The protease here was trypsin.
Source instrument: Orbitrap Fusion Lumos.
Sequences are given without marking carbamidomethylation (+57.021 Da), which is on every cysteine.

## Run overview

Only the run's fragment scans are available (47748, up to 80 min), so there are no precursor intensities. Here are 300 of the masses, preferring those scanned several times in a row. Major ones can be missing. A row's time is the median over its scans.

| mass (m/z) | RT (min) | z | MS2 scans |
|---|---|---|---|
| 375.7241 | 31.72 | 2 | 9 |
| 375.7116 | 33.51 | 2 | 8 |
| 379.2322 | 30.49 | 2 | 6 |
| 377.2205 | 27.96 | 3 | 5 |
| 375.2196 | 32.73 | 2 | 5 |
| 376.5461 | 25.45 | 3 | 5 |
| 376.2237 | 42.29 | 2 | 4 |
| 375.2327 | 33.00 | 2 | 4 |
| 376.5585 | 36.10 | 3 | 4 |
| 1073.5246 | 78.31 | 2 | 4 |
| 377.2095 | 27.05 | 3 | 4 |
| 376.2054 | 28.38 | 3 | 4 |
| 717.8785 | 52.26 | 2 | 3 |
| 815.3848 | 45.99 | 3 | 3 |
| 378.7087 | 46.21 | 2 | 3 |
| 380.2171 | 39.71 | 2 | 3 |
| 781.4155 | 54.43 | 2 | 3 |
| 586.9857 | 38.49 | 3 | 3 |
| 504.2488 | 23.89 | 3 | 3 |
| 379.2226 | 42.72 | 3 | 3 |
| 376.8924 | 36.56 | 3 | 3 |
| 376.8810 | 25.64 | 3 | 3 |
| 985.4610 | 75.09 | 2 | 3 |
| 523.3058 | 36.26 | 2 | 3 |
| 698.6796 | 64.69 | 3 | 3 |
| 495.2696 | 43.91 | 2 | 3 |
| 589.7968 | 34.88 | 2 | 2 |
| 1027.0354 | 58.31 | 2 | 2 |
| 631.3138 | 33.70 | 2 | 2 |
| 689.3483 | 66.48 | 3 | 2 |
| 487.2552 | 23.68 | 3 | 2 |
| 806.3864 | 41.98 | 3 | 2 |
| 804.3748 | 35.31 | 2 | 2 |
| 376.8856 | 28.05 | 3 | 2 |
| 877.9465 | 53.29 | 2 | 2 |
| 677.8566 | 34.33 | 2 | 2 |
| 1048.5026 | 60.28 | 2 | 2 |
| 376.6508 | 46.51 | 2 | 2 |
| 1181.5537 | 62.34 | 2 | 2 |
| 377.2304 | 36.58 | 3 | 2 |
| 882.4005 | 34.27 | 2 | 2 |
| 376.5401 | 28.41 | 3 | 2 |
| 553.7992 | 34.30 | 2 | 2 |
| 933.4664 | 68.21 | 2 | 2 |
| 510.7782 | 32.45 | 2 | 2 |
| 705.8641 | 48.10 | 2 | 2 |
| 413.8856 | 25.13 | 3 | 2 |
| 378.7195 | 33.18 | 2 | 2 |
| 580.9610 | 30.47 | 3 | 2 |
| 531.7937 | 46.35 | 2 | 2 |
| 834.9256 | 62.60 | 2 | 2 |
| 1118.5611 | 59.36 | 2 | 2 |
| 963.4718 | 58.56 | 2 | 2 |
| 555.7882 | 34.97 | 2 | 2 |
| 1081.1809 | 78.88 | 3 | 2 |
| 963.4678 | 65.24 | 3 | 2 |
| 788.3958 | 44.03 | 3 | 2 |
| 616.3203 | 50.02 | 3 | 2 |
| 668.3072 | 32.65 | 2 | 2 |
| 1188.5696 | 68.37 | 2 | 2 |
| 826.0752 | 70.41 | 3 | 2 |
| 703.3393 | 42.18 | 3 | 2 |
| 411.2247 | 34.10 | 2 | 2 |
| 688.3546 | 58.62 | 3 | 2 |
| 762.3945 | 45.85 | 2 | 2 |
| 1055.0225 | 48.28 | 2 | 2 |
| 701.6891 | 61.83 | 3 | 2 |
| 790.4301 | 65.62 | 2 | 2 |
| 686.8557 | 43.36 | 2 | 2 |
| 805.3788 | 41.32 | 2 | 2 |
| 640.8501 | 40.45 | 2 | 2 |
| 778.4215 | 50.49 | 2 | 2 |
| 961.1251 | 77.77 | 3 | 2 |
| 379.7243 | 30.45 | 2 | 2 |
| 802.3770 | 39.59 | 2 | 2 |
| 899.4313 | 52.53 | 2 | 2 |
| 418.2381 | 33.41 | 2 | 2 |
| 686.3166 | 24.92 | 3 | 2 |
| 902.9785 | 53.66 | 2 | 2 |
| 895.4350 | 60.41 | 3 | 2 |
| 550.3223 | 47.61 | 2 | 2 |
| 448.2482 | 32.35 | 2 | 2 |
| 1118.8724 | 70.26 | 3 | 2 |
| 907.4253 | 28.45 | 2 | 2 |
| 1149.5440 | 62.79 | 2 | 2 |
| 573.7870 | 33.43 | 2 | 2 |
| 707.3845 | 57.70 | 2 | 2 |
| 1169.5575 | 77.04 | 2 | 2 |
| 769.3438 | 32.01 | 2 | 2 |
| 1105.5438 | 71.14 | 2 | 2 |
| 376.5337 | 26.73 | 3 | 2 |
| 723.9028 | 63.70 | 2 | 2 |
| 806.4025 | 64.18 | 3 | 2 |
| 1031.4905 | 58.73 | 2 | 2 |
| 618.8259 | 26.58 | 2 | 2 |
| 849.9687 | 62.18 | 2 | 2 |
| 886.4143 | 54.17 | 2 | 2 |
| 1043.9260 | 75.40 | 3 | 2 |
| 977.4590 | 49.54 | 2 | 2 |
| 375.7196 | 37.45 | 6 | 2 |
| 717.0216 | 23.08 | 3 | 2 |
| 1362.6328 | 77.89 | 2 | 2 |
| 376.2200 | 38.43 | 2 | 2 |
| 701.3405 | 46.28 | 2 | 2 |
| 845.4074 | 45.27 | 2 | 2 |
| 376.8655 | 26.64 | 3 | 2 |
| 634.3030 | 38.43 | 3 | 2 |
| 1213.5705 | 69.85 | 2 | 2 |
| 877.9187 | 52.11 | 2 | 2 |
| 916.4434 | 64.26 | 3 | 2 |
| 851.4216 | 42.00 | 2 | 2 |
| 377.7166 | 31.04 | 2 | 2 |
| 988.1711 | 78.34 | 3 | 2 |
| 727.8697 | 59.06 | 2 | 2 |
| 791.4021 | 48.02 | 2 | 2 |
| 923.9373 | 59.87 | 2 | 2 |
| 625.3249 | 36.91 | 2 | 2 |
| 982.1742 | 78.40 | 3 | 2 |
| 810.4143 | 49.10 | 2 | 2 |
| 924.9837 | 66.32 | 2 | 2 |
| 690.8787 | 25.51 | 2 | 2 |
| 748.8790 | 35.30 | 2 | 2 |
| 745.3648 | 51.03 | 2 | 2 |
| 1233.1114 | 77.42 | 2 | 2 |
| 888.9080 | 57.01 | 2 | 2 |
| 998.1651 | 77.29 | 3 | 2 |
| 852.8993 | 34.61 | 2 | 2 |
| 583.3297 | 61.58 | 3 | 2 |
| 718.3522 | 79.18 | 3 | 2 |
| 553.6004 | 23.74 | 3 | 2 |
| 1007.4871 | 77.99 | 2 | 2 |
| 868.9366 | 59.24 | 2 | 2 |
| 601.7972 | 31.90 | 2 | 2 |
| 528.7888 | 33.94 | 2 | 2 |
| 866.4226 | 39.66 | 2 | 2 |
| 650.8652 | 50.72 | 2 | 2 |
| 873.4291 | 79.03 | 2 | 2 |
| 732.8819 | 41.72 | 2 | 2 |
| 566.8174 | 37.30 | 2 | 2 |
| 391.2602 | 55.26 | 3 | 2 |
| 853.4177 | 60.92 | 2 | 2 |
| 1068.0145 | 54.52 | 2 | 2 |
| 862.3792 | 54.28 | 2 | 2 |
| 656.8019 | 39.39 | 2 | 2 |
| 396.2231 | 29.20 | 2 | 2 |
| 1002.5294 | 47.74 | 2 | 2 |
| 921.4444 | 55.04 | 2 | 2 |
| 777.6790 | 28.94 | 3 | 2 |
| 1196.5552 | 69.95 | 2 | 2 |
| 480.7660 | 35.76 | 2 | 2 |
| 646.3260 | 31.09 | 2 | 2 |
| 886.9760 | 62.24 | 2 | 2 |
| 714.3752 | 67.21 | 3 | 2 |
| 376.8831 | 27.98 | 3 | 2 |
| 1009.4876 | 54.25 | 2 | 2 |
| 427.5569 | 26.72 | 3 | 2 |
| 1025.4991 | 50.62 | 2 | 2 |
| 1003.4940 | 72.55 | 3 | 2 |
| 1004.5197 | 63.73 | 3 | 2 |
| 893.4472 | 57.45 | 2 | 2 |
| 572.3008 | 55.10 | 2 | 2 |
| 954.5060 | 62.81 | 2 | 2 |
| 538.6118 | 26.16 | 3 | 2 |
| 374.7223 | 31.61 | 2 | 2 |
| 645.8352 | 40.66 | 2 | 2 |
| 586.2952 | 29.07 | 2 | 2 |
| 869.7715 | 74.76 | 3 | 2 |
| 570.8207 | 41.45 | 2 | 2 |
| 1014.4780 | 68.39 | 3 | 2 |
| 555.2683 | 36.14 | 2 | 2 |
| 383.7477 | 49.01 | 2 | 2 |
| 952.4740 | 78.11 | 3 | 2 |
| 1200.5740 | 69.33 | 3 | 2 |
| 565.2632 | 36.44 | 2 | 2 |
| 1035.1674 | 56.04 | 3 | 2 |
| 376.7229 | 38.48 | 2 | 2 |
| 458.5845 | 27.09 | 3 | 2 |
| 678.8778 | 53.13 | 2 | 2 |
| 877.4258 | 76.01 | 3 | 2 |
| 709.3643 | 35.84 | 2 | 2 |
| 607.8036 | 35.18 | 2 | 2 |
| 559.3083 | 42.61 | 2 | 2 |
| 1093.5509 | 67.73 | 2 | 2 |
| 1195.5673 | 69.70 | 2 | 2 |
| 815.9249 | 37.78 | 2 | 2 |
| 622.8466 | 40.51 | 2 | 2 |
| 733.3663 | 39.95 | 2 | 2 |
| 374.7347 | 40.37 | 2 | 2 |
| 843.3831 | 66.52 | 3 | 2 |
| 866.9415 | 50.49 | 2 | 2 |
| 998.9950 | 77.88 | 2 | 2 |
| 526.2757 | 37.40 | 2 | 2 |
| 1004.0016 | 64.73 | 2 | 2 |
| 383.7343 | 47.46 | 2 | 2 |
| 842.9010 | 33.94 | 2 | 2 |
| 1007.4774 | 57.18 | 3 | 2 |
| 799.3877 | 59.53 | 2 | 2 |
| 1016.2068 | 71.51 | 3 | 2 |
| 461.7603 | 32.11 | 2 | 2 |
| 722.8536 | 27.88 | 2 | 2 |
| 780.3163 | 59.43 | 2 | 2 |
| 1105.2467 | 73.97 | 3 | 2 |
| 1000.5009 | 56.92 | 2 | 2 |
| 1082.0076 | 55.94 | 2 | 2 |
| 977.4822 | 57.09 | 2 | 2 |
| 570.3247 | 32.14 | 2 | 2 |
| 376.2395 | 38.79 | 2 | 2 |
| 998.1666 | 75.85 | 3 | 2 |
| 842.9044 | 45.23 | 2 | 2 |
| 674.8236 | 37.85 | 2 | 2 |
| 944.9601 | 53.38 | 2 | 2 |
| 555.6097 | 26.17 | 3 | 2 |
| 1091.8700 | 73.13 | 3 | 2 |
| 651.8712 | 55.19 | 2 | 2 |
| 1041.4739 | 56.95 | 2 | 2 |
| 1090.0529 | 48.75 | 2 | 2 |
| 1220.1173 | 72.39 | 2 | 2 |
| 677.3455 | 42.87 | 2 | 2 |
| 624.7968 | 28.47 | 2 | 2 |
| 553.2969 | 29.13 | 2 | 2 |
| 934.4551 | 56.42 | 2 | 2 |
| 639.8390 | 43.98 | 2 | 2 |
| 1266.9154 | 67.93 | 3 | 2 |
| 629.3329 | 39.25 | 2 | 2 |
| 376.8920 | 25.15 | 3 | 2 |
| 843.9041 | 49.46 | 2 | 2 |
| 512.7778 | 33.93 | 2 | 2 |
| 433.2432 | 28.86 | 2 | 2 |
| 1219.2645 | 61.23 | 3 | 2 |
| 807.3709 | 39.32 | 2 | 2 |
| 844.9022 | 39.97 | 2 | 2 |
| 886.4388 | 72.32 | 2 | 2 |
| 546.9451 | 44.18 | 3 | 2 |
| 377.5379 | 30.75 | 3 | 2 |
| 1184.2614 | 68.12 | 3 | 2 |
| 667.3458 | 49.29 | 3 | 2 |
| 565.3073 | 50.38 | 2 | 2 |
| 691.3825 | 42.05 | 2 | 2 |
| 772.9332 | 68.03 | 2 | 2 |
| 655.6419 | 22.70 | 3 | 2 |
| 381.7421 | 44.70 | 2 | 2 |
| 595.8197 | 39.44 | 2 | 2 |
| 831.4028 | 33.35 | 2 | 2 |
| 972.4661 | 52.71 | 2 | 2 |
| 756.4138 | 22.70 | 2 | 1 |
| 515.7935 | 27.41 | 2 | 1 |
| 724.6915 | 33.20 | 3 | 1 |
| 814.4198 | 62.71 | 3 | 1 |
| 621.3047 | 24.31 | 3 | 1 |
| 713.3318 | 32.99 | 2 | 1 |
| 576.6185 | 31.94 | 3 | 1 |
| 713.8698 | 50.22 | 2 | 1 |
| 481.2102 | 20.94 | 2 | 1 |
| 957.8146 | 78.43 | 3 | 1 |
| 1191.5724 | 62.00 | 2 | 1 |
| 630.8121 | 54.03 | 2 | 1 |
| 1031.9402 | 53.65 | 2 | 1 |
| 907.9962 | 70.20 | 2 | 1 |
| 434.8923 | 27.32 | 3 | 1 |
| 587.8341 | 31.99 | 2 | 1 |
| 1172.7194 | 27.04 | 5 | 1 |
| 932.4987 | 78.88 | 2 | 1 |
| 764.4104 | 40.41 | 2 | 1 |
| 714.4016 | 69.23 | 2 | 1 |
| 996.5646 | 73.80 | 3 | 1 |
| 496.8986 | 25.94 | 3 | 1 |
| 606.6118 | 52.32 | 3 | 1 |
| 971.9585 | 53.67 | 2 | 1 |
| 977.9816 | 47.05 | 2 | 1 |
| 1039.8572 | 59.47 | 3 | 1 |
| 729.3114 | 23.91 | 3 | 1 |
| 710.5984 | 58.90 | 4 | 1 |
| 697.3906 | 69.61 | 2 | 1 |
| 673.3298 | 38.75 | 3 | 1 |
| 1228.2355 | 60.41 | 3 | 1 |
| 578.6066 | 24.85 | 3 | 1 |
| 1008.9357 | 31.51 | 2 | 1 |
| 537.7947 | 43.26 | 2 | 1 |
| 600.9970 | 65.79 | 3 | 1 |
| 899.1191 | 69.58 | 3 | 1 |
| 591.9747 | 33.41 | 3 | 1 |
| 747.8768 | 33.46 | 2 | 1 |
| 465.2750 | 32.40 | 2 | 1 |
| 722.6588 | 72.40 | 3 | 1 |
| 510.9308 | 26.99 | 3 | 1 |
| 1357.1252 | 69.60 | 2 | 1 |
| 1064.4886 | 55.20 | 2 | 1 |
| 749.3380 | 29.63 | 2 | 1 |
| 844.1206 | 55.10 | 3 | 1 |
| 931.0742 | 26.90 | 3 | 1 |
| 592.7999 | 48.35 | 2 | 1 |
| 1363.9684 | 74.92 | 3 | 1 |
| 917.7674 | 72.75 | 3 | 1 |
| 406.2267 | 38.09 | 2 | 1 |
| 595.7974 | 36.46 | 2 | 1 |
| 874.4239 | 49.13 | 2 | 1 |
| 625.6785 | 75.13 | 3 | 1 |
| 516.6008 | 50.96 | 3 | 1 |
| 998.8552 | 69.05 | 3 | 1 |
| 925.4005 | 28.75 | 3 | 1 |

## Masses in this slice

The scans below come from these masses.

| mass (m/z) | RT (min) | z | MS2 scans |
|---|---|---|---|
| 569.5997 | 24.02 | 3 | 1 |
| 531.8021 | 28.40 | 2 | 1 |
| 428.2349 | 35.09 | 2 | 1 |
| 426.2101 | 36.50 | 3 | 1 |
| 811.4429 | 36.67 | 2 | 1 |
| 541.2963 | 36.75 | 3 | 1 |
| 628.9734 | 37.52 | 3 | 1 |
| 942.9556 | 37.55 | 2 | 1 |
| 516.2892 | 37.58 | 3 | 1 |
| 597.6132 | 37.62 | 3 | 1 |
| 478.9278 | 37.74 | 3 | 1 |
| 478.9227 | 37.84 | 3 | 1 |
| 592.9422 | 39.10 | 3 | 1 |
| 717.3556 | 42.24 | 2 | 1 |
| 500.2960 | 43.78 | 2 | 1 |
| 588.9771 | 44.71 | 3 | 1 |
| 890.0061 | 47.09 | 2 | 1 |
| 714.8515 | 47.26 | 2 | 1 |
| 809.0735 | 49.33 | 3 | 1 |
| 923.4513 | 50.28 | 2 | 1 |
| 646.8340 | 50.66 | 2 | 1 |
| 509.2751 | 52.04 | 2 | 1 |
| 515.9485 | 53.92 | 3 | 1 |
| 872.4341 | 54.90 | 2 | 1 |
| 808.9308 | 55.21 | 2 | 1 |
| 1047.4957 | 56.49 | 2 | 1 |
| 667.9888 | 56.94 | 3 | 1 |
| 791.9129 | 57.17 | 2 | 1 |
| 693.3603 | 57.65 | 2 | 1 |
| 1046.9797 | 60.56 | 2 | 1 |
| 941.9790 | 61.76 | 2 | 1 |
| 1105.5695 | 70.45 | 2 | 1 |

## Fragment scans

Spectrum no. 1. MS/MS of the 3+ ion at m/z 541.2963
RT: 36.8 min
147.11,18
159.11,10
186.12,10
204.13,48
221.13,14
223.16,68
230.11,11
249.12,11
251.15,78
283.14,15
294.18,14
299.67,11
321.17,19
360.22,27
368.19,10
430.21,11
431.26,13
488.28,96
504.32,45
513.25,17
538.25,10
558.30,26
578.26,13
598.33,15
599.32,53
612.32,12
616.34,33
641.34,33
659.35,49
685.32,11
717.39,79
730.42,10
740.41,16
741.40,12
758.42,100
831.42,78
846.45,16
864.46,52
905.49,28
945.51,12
Leading candidate: KPANFTVFTQGAGVGK
Estimated confidence: firm, 99%
Fragment annotation:
758.42	b7
488.28	y6
717.39	y8
599.32	y7-17
864.46	y9
659.35	b6
204.13	y2
616.34	y7
641.34	b6-18
905.49	b8
360.22	y4
558.30	b5
321.17	b6-18^2
147.11	y1
846.45	y9-18
740.41	b7-18
283.14	int. PAN
221.13	int. FT-28
431.26	y5
945.51	y10-18
230.11	int. TQ
430.21	int. PANF
249.12	int. FT
186.12	y2-18
730.42	a7

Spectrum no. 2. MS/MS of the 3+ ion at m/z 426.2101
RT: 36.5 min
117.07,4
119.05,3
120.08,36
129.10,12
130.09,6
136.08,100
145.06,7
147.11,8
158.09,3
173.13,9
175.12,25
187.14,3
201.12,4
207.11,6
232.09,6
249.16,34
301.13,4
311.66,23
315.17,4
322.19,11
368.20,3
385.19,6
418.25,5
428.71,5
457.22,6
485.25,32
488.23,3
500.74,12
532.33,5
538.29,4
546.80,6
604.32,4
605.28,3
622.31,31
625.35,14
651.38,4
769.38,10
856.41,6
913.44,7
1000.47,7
Leading candidate: YISGSFHYFR
Estimated confidence: firm, 99%
Fragment annotation:
136.08	Imm-Y
120.08	Imm-F
249.16	a2
485.25	y3
622.31	y4
175.12	y1
311.66	y4^2
500.74	y8^2
322.19	y2
769.38	y5
173.13	int. IS-28
1000.47	y8
913.44	y7
145.06	int. SG
457.22	y7^2
232.09	int. SGS
385.19	y5^2
856.41	y6
428.71	y6^2
301.13	int. HY
117.07	int. SG-28
201.12	int. IS
605.28	y4-17
158.09	y1-17

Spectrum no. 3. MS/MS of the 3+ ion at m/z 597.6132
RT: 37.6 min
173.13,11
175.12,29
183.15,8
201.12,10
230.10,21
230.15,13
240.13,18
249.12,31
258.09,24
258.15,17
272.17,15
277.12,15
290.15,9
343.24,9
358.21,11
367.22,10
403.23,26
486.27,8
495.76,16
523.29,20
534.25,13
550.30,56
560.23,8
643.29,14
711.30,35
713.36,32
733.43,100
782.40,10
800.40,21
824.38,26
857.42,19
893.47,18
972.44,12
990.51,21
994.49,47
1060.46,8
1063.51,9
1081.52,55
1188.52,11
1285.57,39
Leading candidate: no peptide assigned

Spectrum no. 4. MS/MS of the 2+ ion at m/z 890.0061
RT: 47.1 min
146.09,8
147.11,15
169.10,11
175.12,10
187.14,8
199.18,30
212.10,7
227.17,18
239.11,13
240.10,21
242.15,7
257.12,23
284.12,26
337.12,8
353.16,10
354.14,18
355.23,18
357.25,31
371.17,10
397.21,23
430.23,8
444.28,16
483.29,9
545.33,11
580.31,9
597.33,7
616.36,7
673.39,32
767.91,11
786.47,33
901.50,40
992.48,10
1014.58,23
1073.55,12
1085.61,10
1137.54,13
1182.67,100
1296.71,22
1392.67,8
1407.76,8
Leading candidate: no peptide assigned

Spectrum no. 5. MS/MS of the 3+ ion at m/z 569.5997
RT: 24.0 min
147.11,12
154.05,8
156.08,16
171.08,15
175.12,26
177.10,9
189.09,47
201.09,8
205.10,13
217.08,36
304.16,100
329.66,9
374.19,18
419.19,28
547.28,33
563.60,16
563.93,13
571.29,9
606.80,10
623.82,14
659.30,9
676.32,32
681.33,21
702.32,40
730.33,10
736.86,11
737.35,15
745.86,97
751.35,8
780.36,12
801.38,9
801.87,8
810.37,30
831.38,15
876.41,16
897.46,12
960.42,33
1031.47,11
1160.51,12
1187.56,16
Leading candidate: SEEN[Deamidated]RITEAEKN[Deamidated]ER
Estimated confidence: firm, 99%
Fragment annotation:
304.16	y2
745.86	y12^2
189.09	a2
702.32	b12^2
217.08	b2
960.42	b8
547.28	y4
676.32	y5
810.37	y13^2
419.19	y3
175.12	y1
681.33	y11^2
374.19	y6^2
876.41	y7
563.60	p-18^3
831.38	b7
737.35	y12-17^2
623.82	y10^2
563.93	p-17^3
1160.51	b10
736.86	y12-18^2
1031.47	b9
730.33	b6
329.66	y5-18^2
659.30	y5-17
201.09	int. EA
801.87	y13-17^2

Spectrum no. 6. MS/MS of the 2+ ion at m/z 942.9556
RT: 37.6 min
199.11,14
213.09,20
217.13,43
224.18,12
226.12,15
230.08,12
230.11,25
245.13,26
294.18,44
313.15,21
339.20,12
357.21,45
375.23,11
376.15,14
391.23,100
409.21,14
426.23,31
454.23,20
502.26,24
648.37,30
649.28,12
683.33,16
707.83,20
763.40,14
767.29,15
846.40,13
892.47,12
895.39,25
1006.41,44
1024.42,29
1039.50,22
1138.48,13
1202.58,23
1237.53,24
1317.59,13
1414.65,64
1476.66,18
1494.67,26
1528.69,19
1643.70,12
Leading candidate: KIDNPDYFEDKEPFK
Estimated confidence: firm, 99%
Fragment annotation:
391.23	y3
1414.65	y11
357.21	b3
294.18	y2
217.13	int. PF-28
648.37	y5
245.13	int. PF
1494.67	b12
1237.53	b10
502.26	y4-18
1202.58	y9
1039.50	y8
213.09	int. PD
707.83	y11^2
454.23	b4-17
1528.69	y12
1476.66	b12-18
683.33	b6
767.29	int. PDYFED
763.40	y6
376.15	int. PDY
846.40	b7
1317.59	y10
230.08	int. DN
339.20	b3-18
224.18	b2-18
1643.70	y13

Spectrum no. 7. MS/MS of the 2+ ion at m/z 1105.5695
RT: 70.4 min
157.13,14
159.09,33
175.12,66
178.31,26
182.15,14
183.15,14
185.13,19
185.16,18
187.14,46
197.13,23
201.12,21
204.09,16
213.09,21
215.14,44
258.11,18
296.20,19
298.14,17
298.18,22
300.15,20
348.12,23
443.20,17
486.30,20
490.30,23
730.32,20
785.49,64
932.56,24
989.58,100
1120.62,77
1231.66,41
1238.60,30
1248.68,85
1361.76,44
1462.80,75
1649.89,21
Leading candidate: TIMDTWTLQMGFPVVTITR
Estimated confidence: firm, 99%
Fragment annotation:
989.58	y9
1248.68	y11
1120.62	y10
1462.80	y13
175.12	y1
785.49	y7
187.14	a2
1361.76	y12
215.14	b2
1231.66	y11-17
159.09	Imm-W
932.56	y8
348.12	int. MDT
490.30	y4
197.13	b2-18
201.12	int. VT
730.32	b6-18
296.20	int. PVV
443.20	b4-18

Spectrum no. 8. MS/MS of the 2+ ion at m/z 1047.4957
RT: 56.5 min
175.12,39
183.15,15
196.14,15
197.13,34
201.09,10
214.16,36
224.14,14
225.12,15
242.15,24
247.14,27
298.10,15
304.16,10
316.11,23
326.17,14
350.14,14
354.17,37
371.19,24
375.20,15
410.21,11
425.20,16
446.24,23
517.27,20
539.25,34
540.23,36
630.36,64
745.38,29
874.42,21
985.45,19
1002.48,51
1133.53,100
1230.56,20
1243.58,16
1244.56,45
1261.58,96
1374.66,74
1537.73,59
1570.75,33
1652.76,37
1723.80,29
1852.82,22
Leading candidate: QLEADYLQMQEDLAAAER
Estimated confidence: firm, 99%
Fragment annotation:
1133.53	y10
1261.58	y11
1374.66	y12
630.36	y6
1537.73	y13
1002.48	y9
1244.56	y11-17
175.12	y1
1652.76	y14
354.17	b3-17
214.16	a2
540.23	b5-17
539.25	b5-18
745.38	y7
1723.80	y15
371.19	b3
242.15	b2
316.11	int. EAD
446.24	y4
1852.82	y16
874.42	y8
517.27	y5
985.45	y9-17
425.20	b4-17
1243.58	y11-18
375.20	y3
298.10	int. EAD-18
225.12	b2-17
224.14	b2-18
350.14	int. ADY
201.09	int. EA
304.16	y2

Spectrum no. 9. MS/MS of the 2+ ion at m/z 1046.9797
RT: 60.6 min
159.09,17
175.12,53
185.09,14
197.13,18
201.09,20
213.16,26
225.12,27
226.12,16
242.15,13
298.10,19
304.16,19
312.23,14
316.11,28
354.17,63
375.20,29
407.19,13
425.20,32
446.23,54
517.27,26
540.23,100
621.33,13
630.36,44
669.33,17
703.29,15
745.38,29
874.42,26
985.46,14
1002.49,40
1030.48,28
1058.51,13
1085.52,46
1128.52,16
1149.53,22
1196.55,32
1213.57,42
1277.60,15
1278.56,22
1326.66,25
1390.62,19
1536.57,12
Relative to scan 8, the neutral mass is about 1.03 Da lighter. The peaks in common include scan 8's y2, y3, y4, y5, y6, y7, y8 and y9.
Leading candidate: [Gln->pyro-Glu]-QLEADYLQM[Oxidation]QEDLAAAER
Estimated confidence: firm, 99%
Fragment annotation:
540.23	b5
354.17	b3
446.23	y4
175.12	y1
1085.52	y10-64
630.36	y6
1213.57	y11-64
1002.49	y9
425.20	b4
375.20	y3
745.38	y7
316.11	int. EAD
225.12	b2
517.27	y5
874.42	y8
1326.66	y12-64
1149.53	y10
201.09	int. EA
298.10	int. EAD-18
304.16	y2
197.13	a2
703.29	b6
1277.60	y11
985.46	y9-17
242.15	int. LQ
407.19	b4-18

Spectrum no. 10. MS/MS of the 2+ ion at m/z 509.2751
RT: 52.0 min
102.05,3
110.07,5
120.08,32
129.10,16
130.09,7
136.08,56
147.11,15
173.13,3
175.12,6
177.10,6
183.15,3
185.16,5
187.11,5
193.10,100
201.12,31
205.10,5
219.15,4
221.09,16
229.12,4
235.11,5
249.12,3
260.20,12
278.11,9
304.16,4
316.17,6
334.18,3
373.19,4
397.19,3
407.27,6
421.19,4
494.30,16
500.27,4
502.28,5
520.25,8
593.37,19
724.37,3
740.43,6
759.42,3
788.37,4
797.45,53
Leading candidate: GYGFVSFIK
Estimated confidence: firm, 99%
Fragment annotation:
193.10	a2
136.08	Imm-Y
797.45	y7
120.08	Imm-F
593.37	y5
129.10	y1-18
221.09	b2
494.30	y4
147.11	y1
260.20	y2
278.11	b3
130.09	y1-17
740.43	y6
407.27	y3
316.17	int. FVS-18
177.10	int. GF-28
235.11	int. SF
205.10	int. GF
187.11	int. VS
500.27	p-18^2
304.16	int. GFV
334.18	int. FVS

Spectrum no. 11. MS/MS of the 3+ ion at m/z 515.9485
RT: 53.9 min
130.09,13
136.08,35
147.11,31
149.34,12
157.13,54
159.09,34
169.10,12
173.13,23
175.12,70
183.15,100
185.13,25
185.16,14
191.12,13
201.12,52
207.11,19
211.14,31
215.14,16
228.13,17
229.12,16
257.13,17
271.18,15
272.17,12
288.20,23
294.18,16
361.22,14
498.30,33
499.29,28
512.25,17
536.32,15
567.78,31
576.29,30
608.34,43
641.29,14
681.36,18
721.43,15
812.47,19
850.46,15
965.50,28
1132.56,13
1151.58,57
Leading candidate: LAPIWDELGEKFK
Estimated confidence: firm, 99%
Fragment annotation:
1151.58	y9
157.13	a2
608.34	y5
159.09	Imm-W
147.11	y1
567.78	y9-17^2
576.29	y9^2
965.50	y8
185.13	b2
681.36	y11^2
512.25	int. PIWD
294.18	y2
850.46	y7
721.43	y6
361.22	y6^2
641.29	int. PIWDE
130.09	y1-17

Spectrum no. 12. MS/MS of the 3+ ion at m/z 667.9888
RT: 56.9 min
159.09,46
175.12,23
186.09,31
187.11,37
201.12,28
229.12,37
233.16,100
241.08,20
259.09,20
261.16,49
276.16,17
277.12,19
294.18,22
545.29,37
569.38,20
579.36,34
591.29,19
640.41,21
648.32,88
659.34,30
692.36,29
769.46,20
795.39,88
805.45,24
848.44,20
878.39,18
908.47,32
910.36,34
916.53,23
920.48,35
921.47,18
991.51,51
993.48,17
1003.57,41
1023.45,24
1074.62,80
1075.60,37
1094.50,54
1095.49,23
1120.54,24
Leading candidate: YDWKDSN[Deamidated]LALFGSDLEK
Estimated confidence: good, 85%
Could also be: another sequence or form, speculative, 15%
Fragment annotation:
795.39	y7
648.32	y6
1094.50	b9
159.09	Imm-W
910.36	b7
908.47	y8
1023.45	b8
591.29	y5
276.16	y2

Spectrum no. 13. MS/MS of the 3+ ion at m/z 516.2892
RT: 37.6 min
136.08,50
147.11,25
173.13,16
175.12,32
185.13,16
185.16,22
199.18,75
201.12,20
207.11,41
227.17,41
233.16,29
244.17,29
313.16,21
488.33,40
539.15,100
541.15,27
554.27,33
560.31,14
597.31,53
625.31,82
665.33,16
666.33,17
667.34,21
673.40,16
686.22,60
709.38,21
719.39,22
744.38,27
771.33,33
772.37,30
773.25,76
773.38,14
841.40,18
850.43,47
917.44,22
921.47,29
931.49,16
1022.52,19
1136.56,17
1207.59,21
Leading candidate: no reliable match

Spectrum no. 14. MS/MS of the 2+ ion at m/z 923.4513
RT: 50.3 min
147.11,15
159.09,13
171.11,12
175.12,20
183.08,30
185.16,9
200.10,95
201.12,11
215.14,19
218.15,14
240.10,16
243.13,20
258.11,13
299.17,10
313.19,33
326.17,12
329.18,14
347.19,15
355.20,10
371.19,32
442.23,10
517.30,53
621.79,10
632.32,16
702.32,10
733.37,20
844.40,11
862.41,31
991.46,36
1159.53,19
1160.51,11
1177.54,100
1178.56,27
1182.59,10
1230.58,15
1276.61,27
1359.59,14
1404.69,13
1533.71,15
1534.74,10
Leading candidate: no confident match

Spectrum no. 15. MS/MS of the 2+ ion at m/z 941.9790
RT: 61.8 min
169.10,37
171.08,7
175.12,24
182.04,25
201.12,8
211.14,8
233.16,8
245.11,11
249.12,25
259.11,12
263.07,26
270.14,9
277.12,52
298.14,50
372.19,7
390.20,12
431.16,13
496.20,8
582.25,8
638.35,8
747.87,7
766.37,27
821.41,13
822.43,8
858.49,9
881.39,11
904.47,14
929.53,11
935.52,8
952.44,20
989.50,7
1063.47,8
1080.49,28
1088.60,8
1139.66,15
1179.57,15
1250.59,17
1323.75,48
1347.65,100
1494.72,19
Leading candidate: N[Deamidated]M[Oxidation]PAEPSPLALQDLIEK
Estimated confidence: good, 90%
Fragment annotation:
1323.75	y12
263.07	b2
1494.72	b14
1139.66	y10
431.16	b4
929.53	y8
858.49	y7
496.20	b5-64

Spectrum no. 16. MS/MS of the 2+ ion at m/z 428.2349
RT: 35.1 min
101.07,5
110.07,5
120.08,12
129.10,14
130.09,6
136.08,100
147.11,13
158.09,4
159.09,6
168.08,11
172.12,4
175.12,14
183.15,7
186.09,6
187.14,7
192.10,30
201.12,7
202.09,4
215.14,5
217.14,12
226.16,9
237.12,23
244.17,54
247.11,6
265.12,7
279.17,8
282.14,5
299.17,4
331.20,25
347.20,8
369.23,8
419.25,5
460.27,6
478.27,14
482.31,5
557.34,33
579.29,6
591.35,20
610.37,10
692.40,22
Leading candidate: YTIFSPK
Estimated confidence: good, 95%
Fragment annotation:
136.08	Imm-Y
244.17	y2
331.20	y3
237.12	a2
692.40	y6
591.35	y5
129.10	y1-18
478.27	y4
147.11	y1
120.08	Imm-F
226.16	y2-18
265.12	b2
187.14	int. TI-28
247.11	b2-18
130.09	y1-17
215.14	int. TI

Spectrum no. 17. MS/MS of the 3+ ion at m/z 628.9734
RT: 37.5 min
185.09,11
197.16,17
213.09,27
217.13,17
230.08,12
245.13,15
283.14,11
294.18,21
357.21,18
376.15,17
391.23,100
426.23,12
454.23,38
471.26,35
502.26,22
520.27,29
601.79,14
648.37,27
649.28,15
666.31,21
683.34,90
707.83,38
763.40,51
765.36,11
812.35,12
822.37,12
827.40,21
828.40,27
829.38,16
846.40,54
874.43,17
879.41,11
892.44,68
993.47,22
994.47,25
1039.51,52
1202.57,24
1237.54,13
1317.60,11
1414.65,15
Same neutral mass as scan 6, at another charge and at about the same time. Shared peaks include scan 6's y3, y5, y6, y8, y9, y10, y11 and y11^2.
Leading candidate: KIDNPDYFEDKEPFK
Estimated confidence: firm, 99%
Fragment annotation:
391.23	y3
683.34	b6
892.44	y7
846.40	b7
1039.51	y8
763.40	y6
454.23	b4-17
707.83	y11^2
471.26	b4
648.37	y5
213.09	int. PD
994.47	b8+i
1202.57	y9
502.26	y4-18
993.47	b8
294.18	y2
666.31	b6-17
357.21	b3
217.13	int. PF-28
874.43	y7-18
376.15	int. PDY
1414.65	y11
245.13	int. PF
601.79	y9^2
1237.54	b10
822.37	y13^2
230.08	int. DN
185.09	int. PD-28
1317.60	y10

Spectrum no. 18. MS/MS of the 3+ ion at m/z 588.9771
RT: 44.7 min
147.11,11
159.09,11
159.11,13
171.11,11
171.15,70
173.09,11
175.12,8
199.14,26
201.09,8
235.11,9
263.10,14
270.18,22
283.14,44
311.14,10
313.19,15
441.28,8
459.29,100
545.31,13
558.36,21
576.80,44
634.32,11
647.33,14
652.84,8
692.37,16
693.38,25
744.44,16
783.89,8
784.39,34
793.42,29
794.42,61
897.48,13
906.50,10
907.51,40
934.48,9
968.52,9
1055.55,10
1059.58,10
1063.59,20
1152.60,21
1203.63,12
Leading candidate: VVFDTGSSN[Deamidated]LWVPSKK
Estimated confidence: good, 95%
Fragment annotation:
459.29	y4
171.15	a2
199.14	b2
558.36	y5
744.44	y6
313.19	int. PSK
1203.63	y11
147.11	y1
159.09	Imm-W
1059.58	y9
441.28	y4-18
652.84	y12^2
783.89	y14^2

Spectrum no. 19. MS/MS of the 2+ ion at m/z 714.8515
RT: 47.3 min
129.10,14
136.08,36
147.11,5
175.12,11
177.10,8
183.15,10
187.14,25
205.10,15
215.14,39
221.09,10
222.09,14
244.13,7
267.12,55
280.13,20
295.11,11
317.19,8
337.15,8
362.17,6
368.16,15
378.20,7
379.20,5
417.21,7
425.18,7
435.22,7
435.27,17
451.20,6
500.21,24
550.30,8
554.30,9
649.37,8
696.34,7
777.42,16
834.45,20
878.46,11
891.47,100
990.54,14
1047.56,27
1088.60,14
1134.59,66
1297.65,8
Leading candidate: MYSGVGGQVDFLR
Estimated confidence: firm, 99%
Fragment annotation:
891.47	y8
1134.59	y11
267.12	a2
136.08	Imm-Y
1047.56	y10
834.45	y7
435.27	y3
990.54	y9
175.12	y1
295.11	b2
649.37	y5
1297.65	y12
550.30	y4
244.13	int. SGV
362.17	int. VDF

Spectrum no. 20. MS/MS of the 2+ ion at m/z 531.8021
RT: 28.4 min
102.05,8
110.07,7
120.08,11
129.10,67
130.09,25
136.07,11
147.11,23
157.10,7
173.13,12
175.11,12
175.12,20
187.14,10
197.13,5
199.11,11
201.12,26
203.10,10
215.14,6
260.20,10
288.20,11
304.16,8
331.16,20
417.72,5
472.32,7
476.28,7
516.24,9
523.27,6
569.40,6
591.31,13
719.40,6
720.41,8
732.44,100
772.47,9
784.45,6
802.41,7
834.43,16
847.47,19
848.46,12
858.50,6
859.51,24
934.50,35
Leading candidate: KSDPYAIIR
Estimated confidence: firm, 99%
Fragment annotation:
732.44	y6
934.50	y8
331.16	b3
175.12	y1
847.47	y7
199.11	b2-17
136.07	Imm-Y
288.20	y2
472.32	y4

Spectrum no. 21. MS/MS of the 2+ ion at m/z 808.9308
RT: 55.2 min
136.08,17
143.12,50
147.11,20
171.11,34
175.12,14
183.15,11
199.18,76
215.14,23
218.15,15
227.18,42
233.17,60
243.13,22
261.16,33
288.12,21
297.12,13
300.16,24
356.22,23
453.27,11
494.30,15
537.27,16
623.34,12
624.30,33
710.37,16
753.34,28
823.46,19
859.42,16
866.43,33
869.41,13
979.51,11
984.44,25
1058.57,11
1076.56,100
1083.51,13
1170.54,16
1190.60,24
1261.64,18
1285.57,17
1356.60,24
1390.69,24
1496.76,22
Leading candidate: IIEANPLLESFGN[Deamidated]AK
Estimated confidence: good, 95%
Fragment annotation:
1076.56	y10
199.18	a2
227.18	b2
624.30	y6
866.43	y8
753.34	y7
1390.69	y13
1190.60	y11
215.14	int. IE-28
356.22	b3
243.13	int. IE
147.11	y1
1261.64	y12
537.27	y5
218.15	y2
979.51	y9
453.27	int. PLLE

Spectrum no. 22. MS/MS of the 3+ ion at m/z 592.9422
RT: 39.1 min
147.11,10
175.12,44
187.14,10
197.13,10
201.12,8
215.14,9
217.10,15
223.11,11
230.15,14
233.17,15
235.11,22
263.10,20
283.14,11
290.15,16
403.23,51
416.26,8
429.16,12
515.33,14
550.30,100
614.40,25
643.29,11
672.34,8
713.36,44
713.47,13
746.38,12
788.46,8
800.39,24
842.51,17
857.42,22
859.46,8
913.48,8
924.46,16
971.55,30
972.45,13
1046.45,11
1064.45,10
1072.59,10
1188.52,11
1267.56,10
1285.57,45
Leading candidate: FDTKPSEDGSYFIDR
Estimated confidence: firm, 99%
Fragment annotation:
550.30	y4
403.23	y3
1285.57	y11
713.36	y5
175.12	y1
800.39	y6
857.42	y7
235.11	a2
263.10	b2
290.15	y2
230.15	int. TK
972.45	y8
429.16	int. PSED
643.29	y11^2
1188.52	y10
1046.45	b10-18
1064.45	b10
1267.56	y11-18

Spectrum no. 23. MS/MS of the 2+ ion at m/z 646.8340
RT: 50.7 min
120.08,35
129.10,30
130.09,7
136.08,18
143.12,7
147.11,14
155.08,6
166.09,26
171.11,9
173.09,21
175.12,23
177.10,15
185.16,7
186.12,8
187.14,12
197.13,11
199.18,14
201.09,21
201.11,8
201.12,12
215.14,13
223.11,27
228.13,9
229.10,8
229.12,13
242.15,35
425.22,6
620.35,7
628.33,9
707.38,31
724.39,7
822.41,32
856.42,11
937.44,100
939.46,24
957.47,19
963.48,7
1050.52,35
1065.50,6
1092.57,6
Leading candidate: AEEGKPMLTIGF
Estimated confidence: good, 85%
Could also be: another sequence or form, speculative, 15%
Fragment annotation:
120.08	Imm-F
223.11	y2
166.09	y1
939.46	b9-18
201.09	b2
173.09	a2
957.47	b9
856.42	b8
1092.57	y10

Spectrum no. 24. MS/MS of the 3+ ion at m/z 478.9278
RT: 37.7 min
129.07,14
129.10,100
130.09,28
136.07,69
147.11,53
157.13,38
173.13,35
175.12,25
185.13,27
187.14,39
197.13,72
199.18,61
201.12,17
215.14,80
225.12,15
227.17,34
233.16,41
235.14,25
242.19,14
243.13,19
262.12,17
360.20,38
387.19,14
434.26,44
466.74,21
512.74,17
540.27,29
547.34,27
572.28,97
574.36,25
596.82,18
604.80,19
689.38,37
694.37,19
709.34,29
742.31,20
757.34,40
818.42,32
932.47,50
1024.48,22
Leading candidate: QLLFNEDGELKK as its M+1 isotope
Estimated confidence: firm, 98%
Fragment annotation:
129.10	y1-18
147.11	y1
932.47	y8
689.38	y6
818.42	y7
540.27	y9^2
130.09	y1-17
574.36	y5
466.74	y8^2
225.12	b2-17

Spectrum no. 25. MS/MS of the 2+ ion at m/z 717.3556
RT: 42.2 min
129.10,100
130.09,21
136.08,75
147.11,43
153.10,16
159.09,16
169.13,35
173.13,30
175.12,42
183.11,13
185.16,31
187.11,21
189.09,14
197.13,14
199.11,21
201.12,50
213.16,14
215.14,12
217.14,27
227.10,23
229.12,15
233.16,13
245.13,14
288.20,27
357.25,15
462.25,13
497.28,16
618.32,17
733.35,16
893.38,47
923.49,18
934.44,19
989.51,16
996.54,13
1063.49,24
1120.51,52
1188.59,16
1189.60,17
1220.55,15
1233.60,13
Leading candidate: ISLGGICDQSDIR
Estimated confidence: firm, 99%
Fragment annotation:
1120.51	y10
201.12	b2
893.38	y7
175.12	y1
173.13	a2
288.20	y2
1063.49	y9
618.32	y5
733.35	y6
183.11	b2-18
1233.60	y11

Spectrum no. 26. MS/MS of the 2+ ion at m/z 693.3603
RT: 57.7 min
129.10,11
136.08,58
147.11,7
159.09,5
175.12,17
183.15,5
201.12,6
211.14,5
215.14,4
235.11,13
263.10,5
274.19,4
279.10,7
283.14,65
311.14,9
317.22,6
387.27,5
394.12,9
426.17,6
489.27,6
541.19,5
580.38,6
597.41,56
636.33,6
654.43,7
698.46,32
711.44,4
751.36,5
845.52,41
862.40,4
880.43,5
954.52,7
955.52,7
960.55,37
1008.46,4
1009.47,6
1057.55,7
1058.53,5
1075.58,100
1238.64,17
Leading candidate: FYN[Deamidated]DFTPILVR
Estimated confidence: firm, 99%
Fragment annotation:
1075.58	y9
283.14	a2
136.08	Imm-Y
597.41	y5
845.52	y7
960.55	y8
698.46	y6
1238.64	y10
175.12	y1
235.11	int. DF-28
311.14	b2
394.12	int. YN[Deamidated]D
279.10	int. YN[Deamidated]
580.38	y5-17
426.17	b3
387.27	y3
183.15	int. PI-28
263.10	int. DF
541.19	b4
211.14	int. PI
274.19	y2

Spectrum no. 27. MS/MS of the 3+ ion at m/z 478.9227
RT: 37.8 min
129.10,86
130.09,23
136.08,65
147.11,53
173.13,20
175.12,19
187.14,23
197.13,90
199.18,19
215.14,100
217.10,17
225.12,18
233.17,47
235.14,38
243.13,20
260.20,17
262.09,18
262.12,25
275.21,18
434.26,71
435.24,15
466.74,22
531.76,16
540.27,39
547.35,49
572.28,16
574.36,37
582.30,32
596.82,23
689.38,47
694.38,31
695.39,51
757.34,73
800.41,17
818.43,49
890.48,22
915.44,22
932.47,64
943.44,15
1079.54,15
Leading candidate: Q[Deamidated]LLFNEDGELKK
Estimated confidence: good, 90%
Fragment annotation:
215.14	a2
129.10	y1-18
932.47	y8
147.11	y1
818.43	y7
689.38	y6
540.27	y9^2
574.36	y5
262.12	int. FN
130.09	y1-17
466.74	y8^2
915.44	y8-17
243.13	b2
225.12	b2-18
275.21	y2
800.41	y7-18
531.76	y9-17^2
1079.54	y9

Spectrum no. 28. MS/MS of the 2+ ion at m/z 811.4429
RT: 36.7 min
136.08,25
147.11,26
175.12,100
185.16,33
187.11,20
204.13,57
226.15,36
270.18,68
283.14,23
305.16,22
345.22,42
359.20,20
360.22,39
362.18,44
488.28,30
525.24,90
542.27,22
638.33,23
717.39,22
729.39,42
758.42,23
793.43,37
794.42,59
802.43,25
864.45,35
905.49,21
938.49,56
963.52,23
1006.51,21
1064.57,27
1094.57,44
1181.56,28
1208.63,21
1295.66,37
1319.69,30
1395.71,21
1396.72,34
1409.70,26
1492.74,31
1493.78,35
Same neutral mass as scan 1, in a different charge state and at about the same time. Shared peaks include scan 1's b7, b8, y1, y2, y4, y6, y8 and y9.
Leading candidate: KPANFTVFTQGAGVGK
Estimated confidence: firm, 99%
Fragment annotation:
204.13	y2
729.39	b15-18^2
360.22	y4
226.15	b2
864.45	y9
1493.78	y15
1396.72	y14
488.28	y6
1319.69	b13
1064.57	y11
147.11	y1
802.43	p-18^2
283.14	int. PAN
963.52	y10
758.42	b7
717.39	y8
905.49	b8
187.11	y2-17
359.20	y8^2

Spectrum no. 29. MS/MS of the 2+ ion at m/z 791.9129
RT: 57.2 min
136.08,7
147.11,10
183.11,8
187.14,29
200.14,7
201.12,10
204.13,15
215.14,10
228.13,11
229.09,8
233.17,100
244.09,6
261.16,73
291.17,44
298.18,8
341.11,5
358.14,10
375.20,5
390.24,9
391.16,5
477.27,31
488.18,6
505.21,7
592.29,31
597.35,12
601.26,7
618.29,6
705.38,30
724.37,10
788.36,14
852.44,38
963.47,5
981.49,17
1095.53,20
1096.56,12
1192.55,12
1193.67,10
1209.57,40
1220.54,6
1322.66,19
Leading candidate: none found

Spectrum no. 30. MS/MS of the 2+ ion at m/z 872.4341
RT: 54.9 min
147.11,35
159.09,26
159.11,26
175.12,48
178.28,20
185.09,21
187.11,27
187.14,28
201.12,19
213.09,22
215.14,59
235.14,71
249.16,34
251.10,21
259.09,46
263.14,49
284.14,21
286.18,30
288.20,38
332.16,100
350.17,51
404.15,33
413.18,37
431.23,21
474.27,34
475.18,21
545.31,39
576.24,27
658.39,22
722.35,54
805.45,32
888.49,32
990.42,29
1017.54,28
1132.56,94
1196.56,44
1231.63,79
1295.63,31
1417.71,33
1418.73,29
Leading candidate: VYSVVDEM[Oxidation]FLAGELR
Estimated confidence: tentative, 50%
Could also be: VYSVVDEM[Oxidation]FLAGEIR, tentative, 50%
These differ only by I and L, which have the same mass.
Fragment annotation for the first candidate:
332.16	b3-18
1132.56	y10-64
1231.63	y11-64
235.14	a2
350.17	b3
263.14	b2
175.12	y1
1196.56	y10
545.31	y5
288.20	y2
474.27	y4
805.45	y7
888.49	y8-64
1295.63	y11
286.18	int. SVV
1017.54	y9-64
658.39	y6
431.23	b4-18

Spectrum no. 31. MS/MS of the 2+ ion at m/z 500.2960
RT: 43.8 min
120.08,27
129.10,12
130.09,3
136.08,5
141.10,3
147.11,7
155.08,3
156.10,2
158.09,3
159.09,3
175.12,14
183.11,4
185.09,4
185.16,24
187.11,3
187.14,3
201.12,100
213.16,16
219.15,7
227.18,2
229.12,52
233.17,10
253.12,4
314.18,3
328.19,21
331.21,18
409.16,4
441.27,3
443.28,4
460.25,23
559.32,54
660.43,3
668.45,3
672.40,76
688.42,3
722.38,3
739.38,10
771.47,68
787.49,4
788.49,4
Leading candidate: N[Deamidated]IVLVEGVR
Estimated confidence: good, 95%
Fragment annotation:
201.12	a2
672.40	y6
771.47	y7
559.32	y5
229.12	b2
185.16	int. IV-28
460.25	y4
328.19	b3
331.21	y3
213.16	int. IV
175.12	y1
441.27	b4
314.18	y3-17
158.09	y1-17

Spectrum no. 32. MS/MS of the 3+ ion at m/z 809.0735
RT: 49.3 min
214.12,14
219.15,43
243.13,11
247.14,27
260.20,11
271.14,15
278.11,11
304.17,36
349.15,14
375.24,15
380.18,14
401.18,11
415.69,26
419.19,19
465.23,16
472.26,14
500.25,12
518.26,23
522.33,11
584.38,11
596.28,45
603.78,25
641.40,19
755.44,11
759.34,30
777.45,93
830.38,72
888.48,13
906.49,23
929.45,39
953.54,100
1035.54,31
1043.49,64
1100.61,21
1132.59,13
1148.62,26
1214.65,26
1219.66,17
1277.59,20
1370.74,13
Leading candidate: HTGSNVYAVNYALEEP[Oxidation]GAYILK
Estimated confidence: fair, 70%
Could also be: another sequence or form, speculative, 30%
Fragment annotation:
777.45	y7
830.38	b8
1043.49	b10
596.28	b6
929.45	b9
1035.54	y9
759.34	b7
1148.62	y10
415.69	b8^2
603.78	b11^2
906.49	y8
518.26	int. P[Oxidation]GAYI
1277.59	b12
1219.66	y11
465.23	b9^2
380.18	b7^2
349.15	int. NYA
214.12	int. NV
888.48	y8-18
243.13	int. LE
260.20	y2
278.11	int. NY

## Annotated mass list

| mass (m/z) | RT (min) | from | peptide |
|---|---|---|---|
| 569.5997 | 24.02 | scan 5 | SEEN[Deamidated]RITEAEKN[Deamidated]ER |
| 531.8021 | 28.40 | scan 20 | KSDPYAIIR |
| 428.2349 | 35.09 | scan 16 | YTIFSPK |
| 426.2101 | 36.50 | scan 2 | YISGSFHYFR |
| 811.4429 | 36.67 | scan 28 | KPANFTVFTQGAGVGK |
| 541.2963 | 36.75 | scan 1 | KPANFTVFTQGAGVGK |
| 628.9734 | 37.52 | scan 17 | KIDNPDYFEDKEPFK |
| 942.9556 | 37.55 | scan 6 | KIDNPDYFEDKEPFK |
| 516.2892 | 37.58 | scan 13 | unknown |
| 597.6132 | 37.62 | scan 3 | unknown |
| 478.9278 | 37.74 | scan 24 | QLLFNEDGELKK as its M+1 isotope |
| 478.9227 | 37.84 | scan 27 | Q[Deamidated]LLFNEDGELKK |
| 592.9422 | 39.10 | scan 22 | FDTKPSEDGSYFIDR |
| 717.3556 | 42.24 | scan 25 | ISLGGICDQSDIR |
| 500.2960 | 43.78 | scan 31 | N[Deamidated]IVLVEGVR |
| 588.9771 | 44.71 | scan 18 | VVFDTGSSN[Deamidated]LWVPSKK |
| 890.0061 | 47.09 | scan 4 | unknown |
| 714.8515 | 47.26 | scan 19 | MYSGVGGQVDFLR |
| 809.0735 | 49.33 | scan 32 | HTGSNVYAVNYALEEP[Oxidation]GAYILK (uncertain) |
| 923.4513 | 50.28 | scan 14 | unknown |
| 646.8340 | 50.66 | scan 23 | AEEGKPMLTIGF |
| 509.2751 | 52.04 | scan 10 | GYGFVSFIK |
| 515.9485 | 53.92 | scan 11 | LAPIWDELGEKFK |
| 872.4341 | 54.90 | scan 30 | VYSVVDEM[Oxidation]FLAGELR (I or L uncertain) |
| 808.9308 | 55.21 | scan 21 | IIEANPLLESFGN[Deamidated]AK |
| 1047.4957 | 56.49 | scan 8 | QLEADYLQMQEDLAAAER |
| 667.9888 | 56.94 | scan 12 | YDWKDSN[Deamidated]LALFGSDLEK |
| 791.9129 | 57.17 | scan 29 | unknown |
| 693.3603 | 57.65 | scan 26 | FYN[Deamidated]DFTPILVR |
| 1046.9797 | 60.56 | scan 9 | [Gln->pyro-Glu]-QLEADYLQM[Oxidation]QEDLAAAER |
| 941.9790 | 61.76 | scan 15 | N[Deamidated]M[Oxidation]PAEPSPLALQDLIEK |
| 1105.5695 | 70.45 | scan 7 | TIMDTWTLQMGFPVVTITR |